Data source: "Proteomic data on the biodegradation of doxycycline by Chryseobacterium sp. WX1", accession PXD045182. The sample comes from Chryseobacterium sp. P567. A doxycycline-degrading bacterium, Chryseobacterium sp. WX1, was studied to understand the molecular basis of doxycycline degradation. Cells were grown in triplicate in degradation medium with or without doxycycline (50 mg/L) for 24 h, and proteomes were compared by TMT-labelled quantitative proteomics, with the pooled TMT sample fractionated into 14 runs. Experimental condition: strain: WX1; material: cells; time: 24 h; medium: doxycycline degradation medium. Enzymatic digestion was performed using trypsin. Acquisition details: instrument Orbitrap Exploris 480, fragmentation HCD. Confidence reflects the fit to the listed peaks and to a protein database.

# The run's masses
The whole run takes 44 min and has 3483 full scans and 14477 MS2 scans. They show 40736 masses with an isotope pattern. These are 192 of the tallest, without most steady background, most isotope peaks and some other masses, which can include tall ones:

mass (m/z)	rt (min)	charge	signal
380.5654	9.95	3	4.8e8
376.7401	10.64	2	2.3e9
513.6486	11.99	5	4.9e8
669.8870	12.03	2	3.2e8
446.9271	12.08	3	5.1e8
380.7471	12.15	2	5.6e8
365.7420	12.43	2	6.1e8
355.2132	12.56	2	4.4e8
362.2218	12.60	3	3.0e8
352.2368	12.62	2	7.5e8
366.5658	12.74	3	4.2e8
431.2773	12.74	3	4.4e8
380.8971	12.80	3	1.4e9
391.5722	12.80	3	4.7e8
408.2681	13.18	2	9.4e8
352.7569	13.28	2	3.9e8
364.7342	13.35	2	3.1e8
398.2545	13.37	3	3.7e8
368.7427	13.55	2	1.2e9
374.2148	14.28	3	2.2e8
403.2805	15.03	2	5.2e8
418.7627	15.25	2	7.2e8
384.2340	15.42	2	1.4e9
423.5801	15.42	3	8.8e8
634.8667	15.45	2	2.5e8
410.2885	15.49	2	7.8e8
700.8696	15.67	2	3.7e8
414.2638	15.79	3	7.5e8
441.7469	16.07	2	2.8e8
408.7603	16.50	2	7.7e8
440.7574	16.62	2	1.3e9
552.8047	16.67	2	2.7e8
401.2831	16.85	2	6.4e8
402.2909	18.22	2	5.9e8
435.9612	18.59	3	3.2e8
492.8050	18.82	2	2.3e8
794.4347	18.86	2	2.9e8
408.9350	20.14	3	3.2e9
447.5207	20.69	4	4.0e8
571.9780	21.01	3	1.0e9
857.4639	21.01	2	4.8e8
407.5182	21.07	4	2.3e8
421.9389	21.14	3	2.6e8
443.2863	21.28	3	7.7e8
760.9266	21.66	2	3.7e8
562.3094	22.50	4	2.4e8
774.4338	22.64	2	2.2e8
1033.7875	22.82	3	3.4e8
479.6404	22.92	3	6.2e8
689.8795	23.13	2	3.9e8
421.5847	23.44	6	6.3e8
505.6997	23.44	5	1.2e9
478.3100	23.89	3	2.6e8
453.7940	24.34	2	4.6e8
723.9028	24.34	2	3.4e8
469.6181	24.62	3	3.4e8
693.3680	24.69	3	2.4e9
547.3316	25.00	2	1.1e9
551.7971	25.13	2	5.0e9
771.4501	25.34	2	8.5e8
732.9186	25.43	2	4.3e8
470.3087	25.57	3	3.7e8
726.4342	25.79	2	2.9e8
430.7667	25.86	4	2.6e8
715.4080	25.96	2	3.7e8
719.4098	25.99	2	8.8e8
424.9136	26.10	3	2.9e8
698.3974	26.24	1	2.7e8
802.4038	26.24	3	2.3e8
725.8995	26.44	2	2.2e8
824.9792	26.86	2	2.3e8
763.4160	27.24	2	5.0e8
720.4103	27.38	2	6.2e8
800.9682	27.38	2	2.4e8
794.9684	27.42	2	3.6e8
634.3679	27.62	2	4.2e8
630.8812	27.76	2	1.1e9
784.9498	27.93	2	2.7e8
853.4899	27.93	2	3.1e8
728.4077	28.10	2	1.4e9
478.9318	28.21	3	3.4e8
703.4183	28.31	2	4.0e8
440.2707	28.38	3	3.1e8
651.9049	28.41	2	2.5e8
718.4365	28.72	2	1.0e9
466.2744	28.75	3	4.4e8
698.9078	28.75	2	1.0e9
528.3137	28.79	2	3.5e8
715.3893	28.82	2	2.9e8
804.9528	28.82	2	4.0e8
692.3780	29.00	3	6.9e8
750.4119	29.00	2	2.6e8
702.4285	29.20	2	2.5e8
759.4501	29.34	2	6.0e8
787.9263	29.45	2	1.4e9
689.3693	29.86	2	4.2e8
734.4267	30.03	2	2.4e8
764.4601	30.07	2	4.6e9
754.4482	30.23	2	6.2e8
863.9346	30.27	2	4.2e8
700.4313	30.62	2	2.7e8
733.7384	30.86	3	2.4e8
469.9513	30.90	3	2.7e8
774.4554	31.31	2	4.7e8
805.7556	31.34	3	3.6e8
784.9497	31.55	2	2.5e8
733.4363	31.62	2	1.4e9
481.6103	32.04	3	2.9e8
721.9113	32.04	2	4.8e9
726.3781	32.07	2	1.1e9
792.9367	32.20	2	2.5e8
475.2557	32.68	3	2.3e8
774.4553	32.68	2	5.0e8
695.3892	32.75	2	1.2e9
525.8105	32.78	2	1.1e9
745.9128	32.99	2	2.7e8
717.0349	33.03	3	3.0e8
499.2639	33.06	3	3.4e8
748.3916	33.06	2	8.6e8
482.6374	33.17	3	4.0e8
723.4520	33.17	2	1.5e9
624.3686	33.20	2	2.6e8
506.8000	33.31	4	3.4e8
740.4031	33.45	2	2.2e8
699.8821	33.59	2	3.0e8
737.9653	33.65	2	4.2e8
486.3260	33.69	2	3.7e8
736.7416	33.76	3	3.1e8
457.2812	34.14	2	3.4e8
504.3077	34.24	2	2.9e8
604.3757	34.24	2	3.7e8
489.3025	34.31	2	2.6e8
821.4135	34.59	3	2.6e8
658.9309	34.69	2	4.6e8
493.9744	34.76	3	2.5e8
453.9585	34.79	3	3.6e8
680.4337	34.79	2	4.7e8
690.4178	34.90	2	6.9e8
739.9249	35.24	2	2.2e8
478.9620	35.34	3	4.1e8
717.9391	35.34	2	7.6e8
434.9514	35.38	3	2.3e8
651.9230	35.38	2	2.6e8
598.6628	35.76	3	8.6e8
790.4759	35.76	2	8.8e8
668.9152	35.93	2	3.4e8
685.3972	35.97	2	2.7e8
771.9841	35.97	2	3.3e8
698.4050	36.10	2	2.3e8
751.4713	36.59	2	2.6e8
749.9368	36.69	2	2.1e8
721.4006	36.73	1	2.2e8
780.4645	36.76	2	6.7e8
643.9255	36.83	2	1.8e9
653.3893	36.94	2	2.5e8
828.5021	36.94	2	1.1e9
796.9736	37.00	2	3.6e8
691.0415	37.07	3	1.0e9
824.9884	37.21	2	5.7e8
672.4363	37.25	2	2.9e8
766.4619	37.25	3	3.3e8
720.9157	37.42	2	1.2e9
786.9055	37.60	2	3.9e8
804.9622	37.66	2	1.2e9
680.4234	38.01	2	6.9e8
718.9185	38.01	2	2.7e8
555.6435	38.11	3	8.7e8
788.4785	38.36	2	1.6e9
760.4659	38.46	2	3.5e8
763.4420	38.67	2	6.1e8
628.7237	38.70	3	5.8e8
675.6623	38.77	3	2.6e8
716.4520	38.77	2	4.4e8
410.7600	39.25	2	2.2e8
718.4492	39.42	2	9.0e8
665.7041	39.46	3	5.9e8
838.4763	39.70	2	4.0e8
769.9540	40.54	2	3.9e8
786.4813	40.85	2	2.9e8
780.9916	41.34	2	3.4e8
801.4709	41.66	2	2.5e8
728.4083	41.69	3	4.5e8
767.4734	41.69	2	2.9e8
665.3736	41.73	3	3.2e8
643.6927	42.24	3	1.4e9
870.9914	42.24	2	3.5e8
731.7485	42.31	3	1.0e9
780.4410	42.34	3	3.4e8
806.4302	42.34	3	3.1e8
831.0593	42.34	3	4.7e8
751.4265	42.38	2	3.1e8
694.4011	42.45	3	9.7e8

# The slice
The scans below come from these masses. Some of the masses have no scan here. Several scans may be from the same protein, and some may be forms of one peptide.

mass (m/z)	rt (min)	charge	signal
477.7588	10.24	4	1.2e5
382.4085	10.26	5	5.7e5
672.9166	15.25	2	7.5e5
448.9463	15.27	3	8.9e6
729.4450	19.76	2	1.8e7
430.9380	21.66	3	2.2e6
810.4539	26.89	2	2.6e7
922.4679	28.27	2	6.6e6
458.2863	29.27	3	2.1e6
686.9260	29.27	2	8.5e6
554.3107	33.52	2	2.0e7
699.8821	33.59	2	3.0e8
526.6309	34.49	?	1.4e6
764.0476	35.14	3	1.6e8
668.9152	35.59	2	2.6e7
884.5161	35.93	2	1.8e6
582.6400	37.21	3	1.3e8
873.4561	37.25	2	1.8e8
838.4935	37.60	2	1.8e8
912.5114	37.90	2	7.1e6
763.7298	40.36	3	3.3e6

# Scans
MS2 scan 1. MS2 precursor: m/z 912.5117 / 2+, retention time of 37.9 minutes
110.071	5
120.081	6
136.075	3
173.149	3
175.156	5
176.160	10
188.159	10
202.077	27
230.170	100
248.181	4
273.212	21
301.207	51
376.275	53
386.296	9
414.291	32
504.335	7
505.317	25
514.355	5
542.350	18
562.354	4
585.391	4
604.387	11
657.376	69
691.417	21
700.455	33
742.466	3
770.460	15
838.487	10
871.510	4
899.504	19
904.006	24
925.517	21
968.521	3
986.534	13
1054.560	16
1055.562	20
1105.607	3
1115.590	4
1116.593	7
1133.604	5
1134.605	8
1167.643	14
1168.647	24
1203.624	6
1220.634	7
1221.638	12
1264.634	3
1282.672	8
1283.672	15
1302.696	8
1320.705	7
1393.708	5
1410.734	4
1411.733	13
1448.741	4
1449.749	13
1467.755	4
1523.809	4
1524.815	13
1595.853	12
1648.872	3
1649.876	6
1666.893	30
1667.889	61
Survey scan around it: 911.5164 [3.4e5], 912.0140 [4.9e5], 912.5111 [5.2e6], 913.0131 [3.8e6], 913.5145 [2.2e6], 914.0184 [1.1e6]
Peptide candidates:
* (+229.16)-ALQDIESFSVEK(+229.16), probability 0.99
Protein: Deoxyguanosinetriphosphate triphosphohydrolase (EU348_08215, A0A411DU02, Chryseobacterium indologenes)
Interpreted peaks:
120.081: F immonium
230.170: whole tag
273.212: a1
301.207: b1
376.275: y1
386.296: a2
414.291: b2
505.317: y2
514.355: a3
542.350: b3
604.387: y3
657.376: b4
691.417: y4
742.466: a5
770.460: b5
838.487: y5
871.510: a6
899.504: b6
925.517: y6
968.521: b7-H2O
986.534: b7
1054.560: y7
1055.562: y7 isotope
1105.607: a8
1115.590: b8-H2O
1133.604: b8
1167.643: y8
1220.634: b9
1282.672: y9
1393.708: y10-NH3
1410.734: y10
1448.741: b11
1523.809: y11

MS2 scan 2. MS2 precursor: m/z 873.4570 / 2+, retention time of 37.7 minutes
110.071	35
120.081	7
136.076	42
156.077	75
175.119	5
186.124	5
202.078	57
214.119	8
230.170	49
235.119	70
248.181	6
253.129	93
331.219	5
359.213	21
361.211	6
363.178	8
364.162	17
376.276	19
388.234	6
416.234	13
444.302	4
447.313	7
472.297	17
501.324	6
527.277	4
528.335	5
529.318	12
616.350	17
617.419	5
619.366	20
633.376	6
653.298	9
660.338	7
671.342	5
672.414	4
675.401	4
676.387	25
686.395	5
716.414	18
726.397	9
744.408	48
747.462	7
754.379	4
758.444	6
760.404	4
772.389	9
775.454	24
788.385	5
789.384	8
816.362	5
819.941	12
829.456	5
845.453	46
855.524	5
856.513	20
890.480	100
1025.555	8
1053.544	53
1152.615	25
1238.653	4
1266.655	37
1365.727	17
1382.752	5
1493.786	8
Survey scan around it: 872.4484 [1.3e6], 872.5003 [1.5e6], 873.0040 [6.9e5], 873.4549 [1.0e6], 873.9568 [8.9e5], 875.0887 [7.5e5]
Peptide candidates:
* (+229.16)-ELFGVDYVNVQPH, probability 0.99
Protein: Serine hydroxymethyltransferase (glyA, A0AAD0YTT6, Chryseobacterium indologenes)
Interpreted peaks:
110.071: H immonium
120.081: F immonium
136.076: Y immonium
156.077: y1
186.124: int(VN-CO)
214.119: int(VN)
230.170: whole tag
235.119: y2-H2O
253.129: y2
331.219: a1
359.213: b1
363.178: y3-H2O
364.162: y3-NH3
444.302: a2
472.297: b2
619.366: b3
676.387: b4
747.462: a5
775.454: b5
890.480: b6
1025.555: a7
1053.544: b7
1152.615: b8
1266.655: b9
1365.727: b10
1493.786: b11

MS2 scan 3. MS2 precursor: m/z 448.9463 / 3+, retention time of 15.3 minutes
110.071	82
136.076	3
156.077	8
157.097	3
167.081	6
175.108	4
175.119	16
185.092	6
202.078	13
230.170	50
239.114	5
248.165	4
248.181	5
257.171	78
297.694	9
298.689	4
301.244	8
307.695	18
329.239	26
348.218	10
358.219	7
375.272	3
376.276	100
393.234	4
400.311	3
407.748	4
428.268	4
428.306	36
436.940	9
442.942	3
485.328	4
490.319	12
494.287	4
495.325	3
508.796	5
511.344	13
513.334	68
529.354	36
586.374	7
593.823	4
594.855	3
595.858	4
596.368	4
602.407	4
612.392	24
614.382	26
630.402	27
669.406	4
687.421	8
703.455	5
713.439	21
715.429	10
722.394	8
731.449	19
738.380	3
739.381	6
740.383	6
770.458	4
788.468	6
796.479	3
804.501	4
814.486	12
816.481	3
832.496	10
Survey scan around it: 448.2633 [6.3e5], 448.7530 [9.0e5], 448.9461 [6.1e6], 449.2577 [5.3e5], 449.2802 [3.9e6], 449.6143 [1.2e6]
Peptide candidates:
* (+229.16)-VVTTTTHK(+229.16), probability 0.99
Protein: Serine hydroxymethyltransferase (glyA, A0AAD0YTT6, Chryseobacterium indologenes)
Interpreted peaks:
110.071: H immonium
230.170: whole tag
239.114: int(TH)
257.171: y2++
298.689: y3-H2O++
301.244: a1
307.695: y3++
329.239: b1
358.219: y4++
376.276: y1
400.311: a2
428.306: b2
442.942: precursor-H2O+++
495.325: y2-H2O
508.796: y7++
511.344: b3-H2O
513.334: y2
529.354: b3
596.368: y3-H2O
602.407: a4
612.392: b4-H2O
614.382: y3
630.402: b4
703.455: a5
713.439: b5-H2O
715.429: y4
731.449: b5
804.501: a6
814.486: b6-H2O
816.481: y5
832.496: b6

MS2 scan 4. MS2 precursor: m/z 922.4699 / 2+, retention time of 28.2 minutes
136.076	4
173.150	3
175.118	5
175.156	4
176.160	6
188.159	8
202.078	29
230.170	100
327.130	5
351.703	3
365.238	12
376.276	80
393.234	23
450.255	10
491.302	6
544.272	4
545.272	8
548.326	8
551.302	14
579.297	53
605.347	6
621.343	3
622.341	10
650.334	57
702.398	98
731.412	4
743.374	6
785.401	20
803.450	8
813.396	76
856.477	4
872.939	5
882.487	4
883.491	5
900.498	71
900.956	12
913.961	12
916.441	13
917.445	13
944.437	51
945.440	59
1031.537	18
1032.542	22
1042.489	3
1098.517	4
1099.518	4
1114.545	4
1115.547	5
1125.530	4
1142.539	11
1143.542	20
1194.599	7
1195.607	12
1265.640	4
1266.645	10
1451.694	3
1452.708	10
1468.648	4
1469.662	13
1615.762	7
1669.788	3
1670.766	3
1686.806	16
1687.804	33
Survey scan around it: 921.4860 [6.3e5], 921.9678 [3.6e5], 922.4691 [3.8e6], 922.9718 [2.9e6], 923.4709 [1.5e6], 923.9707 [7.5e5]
Peptide candidates:
* (+229.16)-YGEAYMPTPGGDK(+229.16), probability 0.99
Protein: UDP-N-acetylglucosamine 1-carboxyvinyltransferase (murA, A0A411DK22, Chryseobacterium indologenes)
Interpreted peaks:
136.076: Y immonium
230.170: whole tag
327.130: int(PGGD)
365.238: a1
376.276: y1
393.234: b1
450.255: b2
491.302: y2
548.326: y3
551.302: a3
579.297: b3
605.347: y4
622.341: a4
650.334: b4
702.398: y5
785.401: a5
803.450: y6
813.396: b5
882.487: y7-H2O
900.498: y7
913.961: precursor-NH3++
916.441: a6
917.445: a6 isotope
944.437: b6
945.440: b6 isotope
1031.537: y8
1032.542: y8 isotope
1114.545: a8
1142.539: b8
1194.599: y9
1265.640: y10
1451.694: y12
1468.648: b12

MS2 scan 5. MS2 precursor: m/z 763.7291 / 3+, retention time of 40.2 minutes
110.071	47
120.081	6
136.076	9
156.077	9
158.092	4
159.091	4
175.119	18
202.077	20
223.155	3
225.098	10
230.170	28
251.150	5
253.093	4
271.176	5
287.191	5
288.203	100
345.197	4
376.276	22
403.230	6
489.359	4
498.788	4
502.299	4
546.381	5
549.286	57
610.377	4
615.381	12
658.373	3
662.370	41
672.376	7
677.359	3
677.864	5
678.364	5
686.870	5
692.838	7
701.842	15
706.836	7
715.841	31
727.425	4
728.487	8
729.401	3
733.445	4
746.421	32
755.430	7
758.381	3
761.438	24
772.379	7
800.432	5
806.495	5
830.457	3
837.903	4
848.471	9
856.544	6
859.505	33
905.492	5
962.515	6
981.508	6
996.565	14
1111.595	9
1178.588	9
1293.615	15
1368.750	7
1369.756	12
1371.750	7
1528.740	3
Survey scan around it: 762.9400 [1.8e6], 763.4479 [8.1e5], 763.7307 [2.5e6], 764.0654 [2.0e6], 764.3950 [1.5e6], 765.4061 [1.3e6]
Peptide candidates:
* (+229.16)-GFDIVSGGTDN(+0.98)HLMLVDLR, probability 0.99
Protein: Serine hydroxymethyltransferase (glyA, A0AAD0YTT6, Chryseobacterium indologenes)
Interpreted peaks:
110.071: H immonium
120.081: F immonium
158.092: y1-NH3
175.119: y1
223.155: int(HL-CO)
225.098: int(N(+0.98)H-CO)
230.170: whole tag
251.150: int(HL)
253.093: int(N(+0.98)H)
271.176: y2-NH3
287.191: b1
288.203: y2
403.230: y3
498.788: y8++
502.299: y4
549.286: b3
615.381: y5
662.370: b4
706.836: b12-H2O++
715.841: b12++
729.401: y6-NH3
733.445: a5
746.421: y6
761.438: b5
772.379: b13++
830.457: b6-H2O
837.903: b14++
848.471: b6
859.505: y7
905.492: b7
962.515: b8
996.565: y8
1111.595: y9
1178.588: b10
1293.615: b11
1528.740: y14

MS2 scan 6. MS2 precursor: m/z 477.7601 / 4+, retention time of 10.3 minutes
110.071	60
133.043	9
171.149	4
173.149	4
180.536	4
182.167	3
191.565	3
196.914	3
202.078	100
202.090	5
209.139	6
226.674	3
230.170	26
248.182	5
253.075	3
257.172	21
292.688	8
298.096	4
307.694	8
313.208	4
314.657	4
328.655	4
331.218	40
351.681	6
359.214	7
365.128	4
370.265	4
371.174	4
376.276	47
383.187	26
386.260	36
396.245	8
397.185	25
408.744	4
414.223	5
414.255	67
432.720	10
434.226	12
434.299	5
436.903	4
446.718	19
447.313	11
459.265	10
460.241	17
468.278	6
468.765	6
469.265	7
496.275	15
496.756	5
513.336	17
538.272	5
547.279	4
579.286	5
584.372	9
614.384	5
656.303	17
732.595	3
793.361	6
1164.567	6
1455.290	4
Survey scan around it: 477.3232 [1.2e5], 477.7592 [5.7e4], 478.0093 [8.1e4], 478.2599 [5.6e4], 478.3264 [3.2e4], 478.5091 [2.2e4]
Compared with scan 3, this peptide measures about 563.19 Da heavier. The peaks in common include that scan's y1, y2, y2++, y3 and y3++.
Peptide candidates:
* (+229.16)-EHC(+57.02)HVVTTTTHK(+229.16), probability 0.99
Protein: Serine hydroxymethyltransferase (glyA, A0AAD0YTT6, Chryseobacterium indologenes)
Interpreted peaks:
110.071: H immonium
133.043: C(cam) immonium
230.170: whole tag
257.172: y2++
307.694: y3++
328.655: b3++
331.218: a1
359.214: b1
376.276: y1
397.185: b4++
408.744: y5++
446.718: b5++
459.265: y6++
468.278: a2
496.275: b2
513.336: y2
614.384: y3
656.303: b3
793.361: b4

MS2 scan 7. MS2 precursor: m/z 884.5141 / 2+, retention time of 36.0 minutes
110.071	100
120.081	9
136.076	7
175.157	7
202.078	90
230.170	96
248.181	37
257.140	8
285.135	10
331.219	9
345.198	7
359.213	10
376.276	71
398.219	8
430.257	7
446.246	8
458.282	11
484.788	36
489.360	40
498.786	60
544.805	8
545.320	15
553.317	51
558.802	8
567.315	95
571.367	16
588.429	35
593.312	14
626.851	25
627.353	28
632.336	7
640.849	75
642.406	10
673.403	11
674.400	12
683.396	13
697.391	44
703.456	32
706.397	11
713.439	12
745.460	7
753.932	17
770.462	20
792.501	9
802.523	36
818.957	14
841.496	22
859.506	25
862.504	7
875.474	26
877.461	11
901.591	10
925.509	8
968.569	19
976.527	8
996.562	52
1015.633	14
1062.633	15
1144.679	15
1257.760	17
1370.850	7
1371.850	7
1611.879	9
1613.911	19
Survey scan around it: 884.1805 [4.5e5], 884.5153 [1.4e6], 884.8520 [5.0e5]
Peptide candidates:
* (+229.16)-ESFIGNVTTTLK(+229.16), probability 0.90
Protein: HU family DNA-binding protein (EG352_10755, A0A1Z3W477, Chryseobacterium indologenes)
Interpreted peaks:
120.081: F immonium
230.170: whole tag
331.219: a1
359.213: b1
376.276: y1
446.246: b2
489.360: y2
593.312: b3
706.397: b4
792.501: y5
877.461: b6
976.527: b7
1062.633: y8

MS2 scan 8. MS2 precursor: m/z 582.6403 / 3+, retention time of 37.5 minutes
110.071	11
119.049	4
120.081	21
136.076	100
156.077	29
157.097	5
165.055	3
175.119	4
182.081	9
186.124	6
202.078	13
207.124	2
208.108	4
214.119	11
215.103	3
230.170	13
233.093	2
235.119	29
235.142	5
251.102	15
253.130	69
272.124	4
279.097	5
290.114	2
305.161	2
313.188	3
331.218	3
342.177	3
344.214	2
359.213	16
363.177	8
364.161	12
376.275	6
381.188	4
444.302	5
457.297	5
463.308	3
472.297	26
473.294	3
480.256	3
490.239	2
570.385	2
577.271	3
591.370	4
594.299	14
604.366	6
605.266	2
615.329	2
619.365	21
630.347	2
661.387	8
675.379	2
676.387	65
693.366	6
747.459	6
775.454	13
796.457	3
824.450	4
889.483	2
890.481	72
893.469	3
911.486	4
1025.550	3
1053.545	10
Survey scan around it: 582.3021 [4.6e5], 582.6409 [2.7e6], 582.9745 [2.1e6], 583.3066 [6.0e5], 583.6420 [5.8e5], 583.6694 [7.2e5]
Same neutral mass as scan 2, in a different charge state and at about the same time. The peaks in common include that scan's b2, b3, b4, b5, b6, b7, y1 and y2.
Peptide candidates:
* (+229.16)-ELFGVDYVNVQPH, probability 0.99
Protein: Serine hydroxymethyltransferase (glyA, A0AAD0YTT6, Chryseobacterium indologenes)
Interpreted peaks:
110.071: H immonium
120.081: F immonium
136.076: Y immonium
156.077: y1
157.097: int(GV)
186.124: int(VN-CO)
214.119: int(VN)
215.103: int(VD)
230.170: whole tag
235.119: y2-H2O
251.102: int(DY-CO)
253.130: y2
272.124: int(GVD)
279.097: int(DY)
313.188: int(VNV)
331.218: a1
342.177: int(NVQ)
359.213: b1
363.177: y3-H2O
364.161: y3-NH3
381.188: y3
444.302: a2
472.297: b2
480.256: y4
577.271: y5-NH3
591.370: a3
594.299: y5
619.365: b3
676.387: b4
693.366: y6
747.459: a5
775.454: b5
890.481: b6
1025.550: a7
1053.545: b7

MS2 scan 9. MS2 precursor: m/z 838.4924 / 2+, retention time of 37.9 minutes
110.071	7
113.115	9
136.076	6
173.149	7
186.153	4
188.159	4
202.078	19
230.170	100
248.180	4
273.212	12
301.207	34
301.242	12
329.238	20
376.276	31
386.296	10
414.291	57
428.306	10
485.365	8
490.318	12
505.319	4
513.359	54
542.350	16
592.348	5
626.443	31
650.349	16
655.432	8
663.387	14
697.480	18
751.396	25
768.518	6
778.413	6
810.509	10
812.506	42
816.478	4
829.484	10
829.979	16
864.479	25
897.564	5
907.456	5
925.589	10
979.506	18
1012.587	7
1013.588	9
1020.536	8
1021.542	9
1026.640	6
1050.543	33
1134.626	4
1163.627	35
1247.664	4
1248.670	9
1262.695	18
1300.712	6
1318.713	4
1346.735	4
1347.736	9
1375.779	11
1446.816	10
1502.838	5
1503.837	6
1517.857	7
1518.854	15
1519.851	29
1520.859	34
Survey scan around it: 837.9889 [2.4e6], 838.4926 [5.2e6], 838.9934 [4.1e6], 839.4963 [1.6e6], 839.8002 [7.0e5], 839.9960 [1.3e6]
Peptide candidates:
* (+229.16)-ALVLADITC(+57.02)NK(+229.16), probability 0.99
Protein: Serine hydroxymethyltransferase (glyA, A0AAD0YTT6, Chryseobacterium indologenes)
Interpreted peaks:
230.170: whole tag
273.212: a1
301.207: b1
376.276: y1
386.296: a2
414.291: b2
485.365: a3
490.318: y2
513.359: b3
626.443: b4
650.349: y3
697.480: b5
751.396: y4
812.506: b6
829.484: precursor-H2O++
829.979: precursor-NH3++
864.479: y5
925.589: b7
979.506: y6
1026.640: b8
1050.543: y7
1163.627: y8
1262.695: y9
1300.712: b10
1375.779: y10

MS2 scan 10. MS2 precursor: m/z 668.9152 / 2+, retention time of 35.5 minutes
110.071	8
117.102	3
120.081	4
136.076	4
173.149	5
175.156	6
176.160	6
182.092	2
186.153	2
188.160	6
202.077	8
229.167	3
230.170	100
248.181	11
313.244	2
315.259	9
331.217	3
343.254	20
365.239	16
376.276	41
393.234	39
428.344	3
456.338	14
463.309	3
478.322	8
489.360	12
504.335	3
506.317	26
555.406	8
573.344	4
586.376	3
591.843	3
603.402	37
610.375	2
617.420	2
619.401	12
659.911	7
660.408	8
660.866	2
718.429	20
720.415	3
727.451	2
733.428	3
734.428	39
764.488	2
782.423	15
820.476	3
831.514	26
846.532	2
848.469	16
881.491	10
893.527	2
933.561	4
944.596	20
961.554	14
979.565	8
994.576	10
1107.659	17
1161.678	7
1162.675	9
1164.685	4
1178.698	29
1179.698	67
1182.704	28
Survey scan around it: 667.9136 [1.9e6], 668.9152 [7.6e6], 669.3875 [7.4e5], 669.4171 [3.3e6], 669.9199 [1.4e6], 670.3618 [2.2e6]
Peptide candidates:
* (+229.16)-YILDNLK(+229.16), probability 0.85
Protein: TonB-dependent receptor (EU348_21910, A0A411DTE8, Chryseobacterium indologenes)
Interpreted peaks:
136.076: Y immonium
230.170: whole tag
365.239: a1
376.276: y1
393.234: b1
478.322: a2
489.360: y2
506.317: b2
586.376: y3-NH3
603.402: y3
619.401: b3
659.911: precursor-H2O++
660.408: precursor-NH3++
718.429: y4
734.428: b4
820.476: a5
831.514: y5
848.469: b5
933.561: a6
944.596: y6
961.554: b6

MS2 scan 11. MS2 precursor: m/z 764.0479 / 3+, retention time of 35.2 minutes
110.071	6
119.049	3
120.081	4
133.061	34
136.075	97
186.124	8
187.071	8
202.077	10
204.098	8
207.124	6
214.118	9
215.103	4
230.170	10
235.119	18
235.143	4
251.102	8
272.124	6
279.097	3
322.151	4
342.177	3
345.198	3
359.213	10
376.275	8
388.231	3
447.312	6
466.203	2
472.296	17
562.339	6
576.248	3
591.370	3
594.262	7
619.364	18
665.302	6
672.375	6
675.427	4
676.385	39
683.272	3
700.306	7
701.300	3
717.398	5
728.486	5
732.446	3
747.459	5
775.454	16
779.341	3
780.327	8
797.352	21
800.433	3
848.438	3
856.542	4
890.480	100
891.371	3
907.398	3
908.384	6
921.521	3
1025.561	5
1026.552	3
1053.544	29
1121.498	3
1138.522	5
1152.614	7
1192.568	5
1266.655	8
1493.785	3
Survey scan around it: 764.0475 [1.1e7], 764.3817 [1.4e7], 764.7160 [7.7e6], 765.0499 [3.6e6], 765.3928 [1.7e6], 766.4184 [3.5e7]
Relative to scan 2, the neutral mass is about 544.22 Da heavier. Shared peaks include scan 2's b3, b4, b5, b6, b7, b8, b9 and b11. Moved by the same mass: that scan's y1 to 700.306 (y7 here), y2 to 797.352 (y8 here).
Peptide candidates:
* (+229.16)-ELFGVDYVNVQPHSGSQAN, probability 0.99
Protein: Serine hydroxymethyltransferase (glyA, A0AAD0YTT6, Chryseobacterium indologenes)
Interpreted peaks:
110.071: H immonium
120.081: F immonium
133.061: y1
136.075: Y immonium
186.124: int(VN-CO)
187.071: y2-NH3
204.098: y2
207.124: int(PH-CO)
214.118: int(VN)
215.103: int(VD)
230.170: whole tag
235.119: int(PH)
251.102: int(DY-CO)
272.124: int(GVD)
279.097: int(DY)
322.151: int(PHS)
342.177: int(NVQ)
359.213: b1
466.203: int(PHSGS)
472.296: b2
591.370: a3
594.262: int(PHSGSQ)
619.364: b3
676.385: b4
683.272: y7-NH3
700.306: y7
747.459: a5
775.454: b5
779.341: y8-H2O
780.327: y8-NH3
797.352: y8
890.480: b6
907.398: y9-H2O
908.384: y9-NH3
1053.544: b7
1121.498: y11-NH3
1138.522: y11
1152.614: b8
1266.655: b9
1493.785: b11

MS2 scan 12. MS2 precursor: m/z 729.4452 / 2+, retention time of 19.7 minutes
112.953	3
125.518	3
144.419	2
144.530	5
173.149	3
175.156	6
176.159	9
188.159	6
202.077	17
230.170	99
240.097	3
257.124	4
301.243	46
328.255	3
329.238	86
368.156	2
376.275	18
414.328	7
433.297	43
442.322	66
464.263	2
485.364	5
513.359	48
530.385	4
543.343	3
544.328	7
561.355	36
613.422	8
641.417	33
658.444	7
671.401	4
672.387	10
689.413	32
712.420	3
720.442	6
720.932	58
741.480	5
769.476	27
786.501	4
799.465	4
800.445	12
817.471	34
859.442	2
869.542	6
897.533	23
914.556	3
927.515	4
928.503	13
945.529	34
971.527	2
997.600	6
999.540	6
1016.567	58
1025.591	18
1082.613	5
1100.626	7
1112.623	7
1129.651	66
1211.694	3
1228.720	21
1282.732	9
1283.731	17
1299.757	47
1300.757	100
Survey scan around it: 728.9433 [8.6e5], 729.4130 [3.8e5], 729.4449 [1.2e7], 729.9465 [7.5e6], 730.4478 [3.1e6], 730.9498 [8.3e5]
Peptide candidates:
* (+229.16)-VLAQQQQGK(+229.16), probability 0.99
Protein: Deoxyguanosinetriphosphate triphosphohydrolase (EU348_08215, A0A411DU02, Chryseobacterium indologenes)
Interpreted peaks:
230.170: whole tag
257.124: int(QQ)
301.243: a1
329.238: b1
376.275: y1
414.328: a2
433.297: y2
442.322: b2
485.364: a3
513.359: b3
543.343: y3-H2O
544.328: y3-NH3
561.355: y3
613.422: a4
641.417: b4
671.401: y4-H2O
672.387: y4-NH3
689.413: y4
720.442: precursor-H2O++
720.932: precursor-NH3++
741.480: a5
769.476: b5
800.445: y5-NH3
817.471: y5
869.542: a6
897.533: b6
928.503: y6-NH3
945.529: y6
997.600: a7
999.540: y7-NH3
1016.567: y7
1025.591: b7
1082.613: b8
1112.623: y8-NH3
1129.651: y8

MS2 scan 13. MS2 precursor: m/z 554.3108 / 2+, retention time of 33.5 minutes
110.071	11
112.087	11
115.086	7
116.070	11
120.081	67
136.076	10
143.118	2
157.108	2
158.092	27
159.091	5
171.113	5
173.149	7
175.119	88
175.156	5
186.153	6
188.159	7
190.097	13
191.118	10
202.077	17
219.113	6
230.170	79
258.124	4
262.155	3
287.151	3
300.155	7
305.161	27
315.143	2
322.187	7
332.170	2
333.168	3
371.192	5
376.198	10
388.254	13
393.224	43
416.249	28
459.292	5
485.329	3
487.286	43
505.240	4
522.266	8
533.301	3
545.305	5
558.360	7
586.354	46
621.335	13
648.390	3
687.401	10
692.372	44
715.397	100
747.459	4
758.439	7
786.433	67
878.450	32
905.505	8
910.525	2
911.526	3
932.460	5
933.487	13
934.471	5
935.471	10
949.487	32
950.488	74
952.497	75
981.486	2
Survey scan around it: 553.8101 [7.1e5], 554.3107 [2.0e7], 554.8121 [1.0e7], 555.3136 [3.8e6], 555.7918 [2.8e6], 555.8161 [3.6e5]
Peptide candidates:
* (+229.16)-WAVEAFR, probability 0.99
Protein: 5-methyltetrahydropteroyltriglutamate--homocysteine methyltransferase (metE, A0A411DT77, Chryseobacterium indologenes)
Interpreted peaks:
112.087: R-NH3 immonium
120.081: F immonium
143.118: int(AV-CO)
157.108: y1-H2O
158.092: y1-NH3
159.091: W immonium
171.113: int(AV)
175.119: y1
191.118: int(AF-CO)
219.113: int(AF)
230.170: whole tag
300.155: int(AVE)
305.161: y2-NH3
322.187: y2
371.192: int(AVEA)
376.198: y3-NH3
388.254: a1
393.224: y3
416.249: b1
459.292: a2
487.286: b2
505.240: y4-NH3
522.266: y4
545.305: precursor-H2O++
558.360: a3
586.354: b3
621.335: y5
687.401: a4
692.372: y6
715.397: b4
758.439: a5
786.433: b5

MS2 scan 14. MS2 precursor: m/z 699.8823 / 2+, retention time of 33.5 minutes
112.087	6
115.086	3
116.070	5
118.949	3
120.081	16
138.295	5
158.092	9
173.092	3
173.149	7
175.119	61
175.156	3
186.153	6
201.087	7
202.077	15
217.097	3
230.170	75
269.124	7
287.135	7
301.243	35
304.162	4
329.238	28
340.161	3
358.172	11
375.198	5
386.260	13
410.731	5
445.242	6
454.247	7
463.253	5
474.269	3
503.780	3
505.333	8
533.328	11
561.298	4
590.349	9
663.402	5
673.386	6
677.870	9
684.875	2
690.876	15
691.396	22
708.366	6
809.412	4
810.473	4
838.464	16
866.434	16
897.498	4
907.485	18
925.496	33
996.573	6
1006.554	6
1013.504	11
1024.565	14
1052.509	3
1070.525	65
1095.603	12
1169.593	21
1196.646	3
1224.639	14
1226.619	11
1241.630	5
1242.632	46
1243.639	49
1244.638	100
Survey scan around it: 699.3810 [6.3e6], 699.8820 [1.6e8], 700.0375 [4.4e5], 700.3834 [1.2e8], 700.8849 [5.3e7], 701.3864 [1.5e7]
Peptide candidates:
* (+229.16)-VGFGTFSVAER, probability 0.99
Protein: HU family DNA-binding protein (EG352_10755, A0A1Z3W477, Chryseobacterium indologenes)
Interpreted peaks:
112.087: R-NH3 immonium
120.081: F immonium
158.092: y1-NH3
173.092: int(AE-CO)
175.119: y1
201.087: int(AE)
230.170: whole tag
287.135: y2-NH3
301.243: a1
304.162: y2
329.238: b1
358.172: y3-NH3
375.198: y3
386.260: b2
474.269: y4
505.333: a3
533.328: b3
561.298: y5
590.349: b4
663.402: a5
673.386: b5-H2O
690.876: precursor-H2O++
691.396: b5
708.366: y6
809.412: y7
810.473: a6
838.464: b6
866.434: y8
897.498: a7
907.485: b7-H2O
925.496: b7
996.573: a8
1006.554: b8-H2O
1013.504: y9
1024.565: b8
1052.509: y10-H2O
1070.525: y10
1095.603: b9
1196.646: a10
1224.639: b10

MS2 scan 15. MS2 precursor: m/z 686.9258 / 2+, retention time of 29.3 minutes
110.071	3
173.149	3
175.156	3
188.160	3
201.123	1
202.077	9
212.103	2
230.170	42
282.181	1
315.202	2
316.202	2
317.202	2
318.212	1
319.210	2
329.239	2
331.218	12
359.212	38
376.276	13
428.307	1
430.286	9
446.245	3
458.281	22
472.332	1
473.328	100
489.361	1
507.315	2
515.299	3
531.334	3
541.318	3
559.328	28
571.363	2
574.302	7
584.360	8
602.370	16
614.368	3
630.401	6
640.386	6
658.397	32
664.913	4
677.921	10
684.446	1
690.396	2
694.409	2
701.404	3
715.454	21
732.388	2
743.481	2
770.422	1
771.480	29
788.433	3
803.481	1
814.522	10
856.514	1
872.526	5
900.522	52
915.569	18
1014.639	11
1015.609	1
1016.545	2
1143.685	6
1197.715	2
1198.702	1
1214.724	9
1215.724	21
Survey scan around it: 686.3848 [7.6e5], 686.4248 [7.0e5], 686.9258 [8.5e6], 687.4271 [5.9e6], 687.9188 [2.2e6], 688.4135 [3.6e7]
Peptide candidates:
* (+229.16)-EVTVLEPK(+229.16), probability 0.99
Protein: WYL domain-containing protein (EU348_18040, A0A411DRH4, Chryseobacterium indologenes)
Interpreted peaks:
201.123: int(VT)
230.170: whole tag
331.218: a1
359.212: b1
376.276: y1
430.286: a2
458.281: b2
473.328: y2
531.334: a3
541.318: b3-H2O
559.328: b3
584.360: y3-H2O
602.370: y3
630.401: a4
640.386: b4-H2O
658.397: b4
677.921: precursor-H2O++
715.454: y4
743.481: a5
771.480: b5
814.522: y5
872.526: a6
900.522: b6
915.569: y6
1014.639: y7

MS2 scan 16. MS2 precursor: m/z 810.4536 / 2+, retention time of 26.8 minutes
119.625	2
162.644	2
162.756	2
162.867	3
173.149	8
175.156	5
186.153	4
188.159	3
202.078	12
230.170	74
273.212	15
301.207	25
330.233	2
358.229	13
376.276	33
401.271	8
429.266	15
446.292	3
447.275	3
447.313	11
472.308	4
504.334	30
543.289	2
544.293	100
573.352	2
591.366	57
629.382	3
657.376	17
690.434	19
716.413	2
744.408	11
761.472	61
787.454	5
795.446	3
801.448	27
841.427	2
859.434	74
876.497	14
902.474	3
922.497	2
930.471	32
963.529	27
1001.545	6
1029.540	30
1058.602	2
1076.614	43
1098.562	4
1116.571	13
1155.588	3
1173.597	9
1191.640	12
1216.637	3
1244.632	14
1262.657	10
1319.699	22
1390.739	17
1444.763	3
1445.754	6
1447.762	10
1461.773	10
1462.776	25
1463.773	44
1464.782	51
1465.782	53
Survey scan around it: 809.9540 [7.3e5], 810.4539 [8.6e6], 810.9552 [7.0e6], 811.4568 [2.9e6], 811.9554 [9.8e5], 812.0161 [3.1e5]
Peptide candidates:
* (+229.16)-AGADLSN(+0.98)AVSGAK(+229.16), probability 0.99
Protein: HU family DNA-binding protein (EG352_10755, A0A1Z3W477, Chryseobacterium indologenes)
Interpreted peaks:
230.170: whole tag
273.212: a1
301.207: b1
330.233: a2
358.229: b2
376.276: y1
401.271: a3
429.266: b3
447.313: y2
504.334: y3
544.293: b4
573.352: y4-H2O
591.366: y4
629.382: a5
657.376: b5
690.434: y5
716.413: a6
744.408: b6
761.472: y6
801.448: precursor-H2O++
841.427: b7-H2O
859.434: b7
876.497: y7
902.474: a8
930.471: b8
963.529: y8
1001.545: a9
1029.540: b9
1058.602: y9-H2O
1076.614: y9
1098.562: b10-H2O
1116.571: b10
1155.588: b11-H2O
1173.597: b11
1191.640: y10
1216.637: a12
1244.632: b12
1319.699: y12

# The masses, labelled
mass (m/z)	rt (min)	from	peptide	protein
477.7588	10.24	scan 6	(+229.16)-EHC(+57.02)HVVTTTTHK(+229.16)	glyA
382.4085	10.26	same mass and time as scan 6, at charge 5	(+229.16)-EHC(+57.02)HVVTTTTHK(+229.16)	glyA
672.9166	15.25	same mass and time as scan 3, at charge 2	(+229.16)-VVTTTTHK(+229.16)	glyA
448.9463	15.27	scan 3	(+229.16)-VVTTTTHK(+229.16)	glyA
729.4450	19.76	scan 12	(+229.16)-VLAQQQQGK(+229.16)	Deoxyguanosinetriphosphate triphosphohydrolase (A0A411DU02)
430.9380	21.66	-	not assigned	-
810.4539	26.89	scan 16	(+229.16)-AGADLSN(+0.98)AVSGAK(+229.16)	HU family DNA-binding protein (A0A1Z3W477)
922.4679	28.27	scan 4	(+229.16)-YGEAYMPTPGGDK(+229.16)	murA
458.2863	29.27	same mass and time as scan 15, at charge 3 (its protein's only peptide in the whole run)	(+229.16)-EVTVLEPK(+229.16)	WYL domain-containing protein (A0A411DRH4) (rests on one peptide)
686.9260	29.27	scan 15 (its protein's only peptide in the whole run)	(+229.16)-EVTVLEPK(+229.16)	WYL domain-containing protein (A0A411DRH4) (rests on one peptide)
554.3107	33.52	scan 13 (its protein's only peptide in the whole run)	(+229.16)-WAVEAFR	metE (rests on one peptide)
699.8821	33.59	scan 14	(+229.16)-VGFGTFSVAER	HU family DNA-binding protein (A0A1Z3W477)
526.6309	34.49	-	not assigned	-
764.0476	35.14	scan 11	(+229.16)-ELFGVDYVNVQPHSGSQAN	glyA
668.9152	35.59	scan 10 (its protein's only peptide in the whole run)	(+229.16)-YILDNLK(+229.16)	TonB-dependent receptor (A0A411DTE8) (rests on one peptide)
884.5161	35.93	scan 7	(+229.16)-ESFIGNVTTTLK(+229.16)	HU family DNA-binding protein (A0A1Z3W477)
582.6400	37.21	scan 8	(+229.16)-ELFGVDYVNVQPH	glyA
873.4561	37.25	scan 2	(+229.16)-ELFGVDYVNVQPH	glyA
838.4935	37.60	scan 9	(+229.16)-ALVLADITC(+57.02)NK(+229.16)	glyA
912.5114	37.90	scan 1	(+229.16)-ALQDIESFSVEK(+229.16)	Deoxyguanosinetriphosphate triphosphohydrolase (A0A411DU02)
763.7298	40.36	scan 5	(+229.16)-GFDIVSGGTDN(+0.98)HLMLVDLR	glyA

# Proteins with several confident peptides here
- Scans 1 and 12: 2 peptides of Deoxyguanosinetriphosphate triphosphohydrolase (EU348_08215, A0A411DU02, Chryseobacterium indologenes). These scans cover residues 162-170 and 347-358 of its 451 residues.
- Scans 2, 3, 5, 6, 8, 9 and 11: 6 peptides of Serine hydroxymethyltransferase (glyA, A0AAD0YTT6, Chryseobacterium indologenes). These scans cover residues 73-91, 208-219, 309-327 and 339-349 of its 421 residues.
- Scans 7, 14 and 16: 3 peptides of HU family DNA-binding protein (EG352_10755, A0A1Z3W477, Chryseobacterium indologenes). These scans cover residues 26-37, 46-56 and 82-94 of its 96 residues.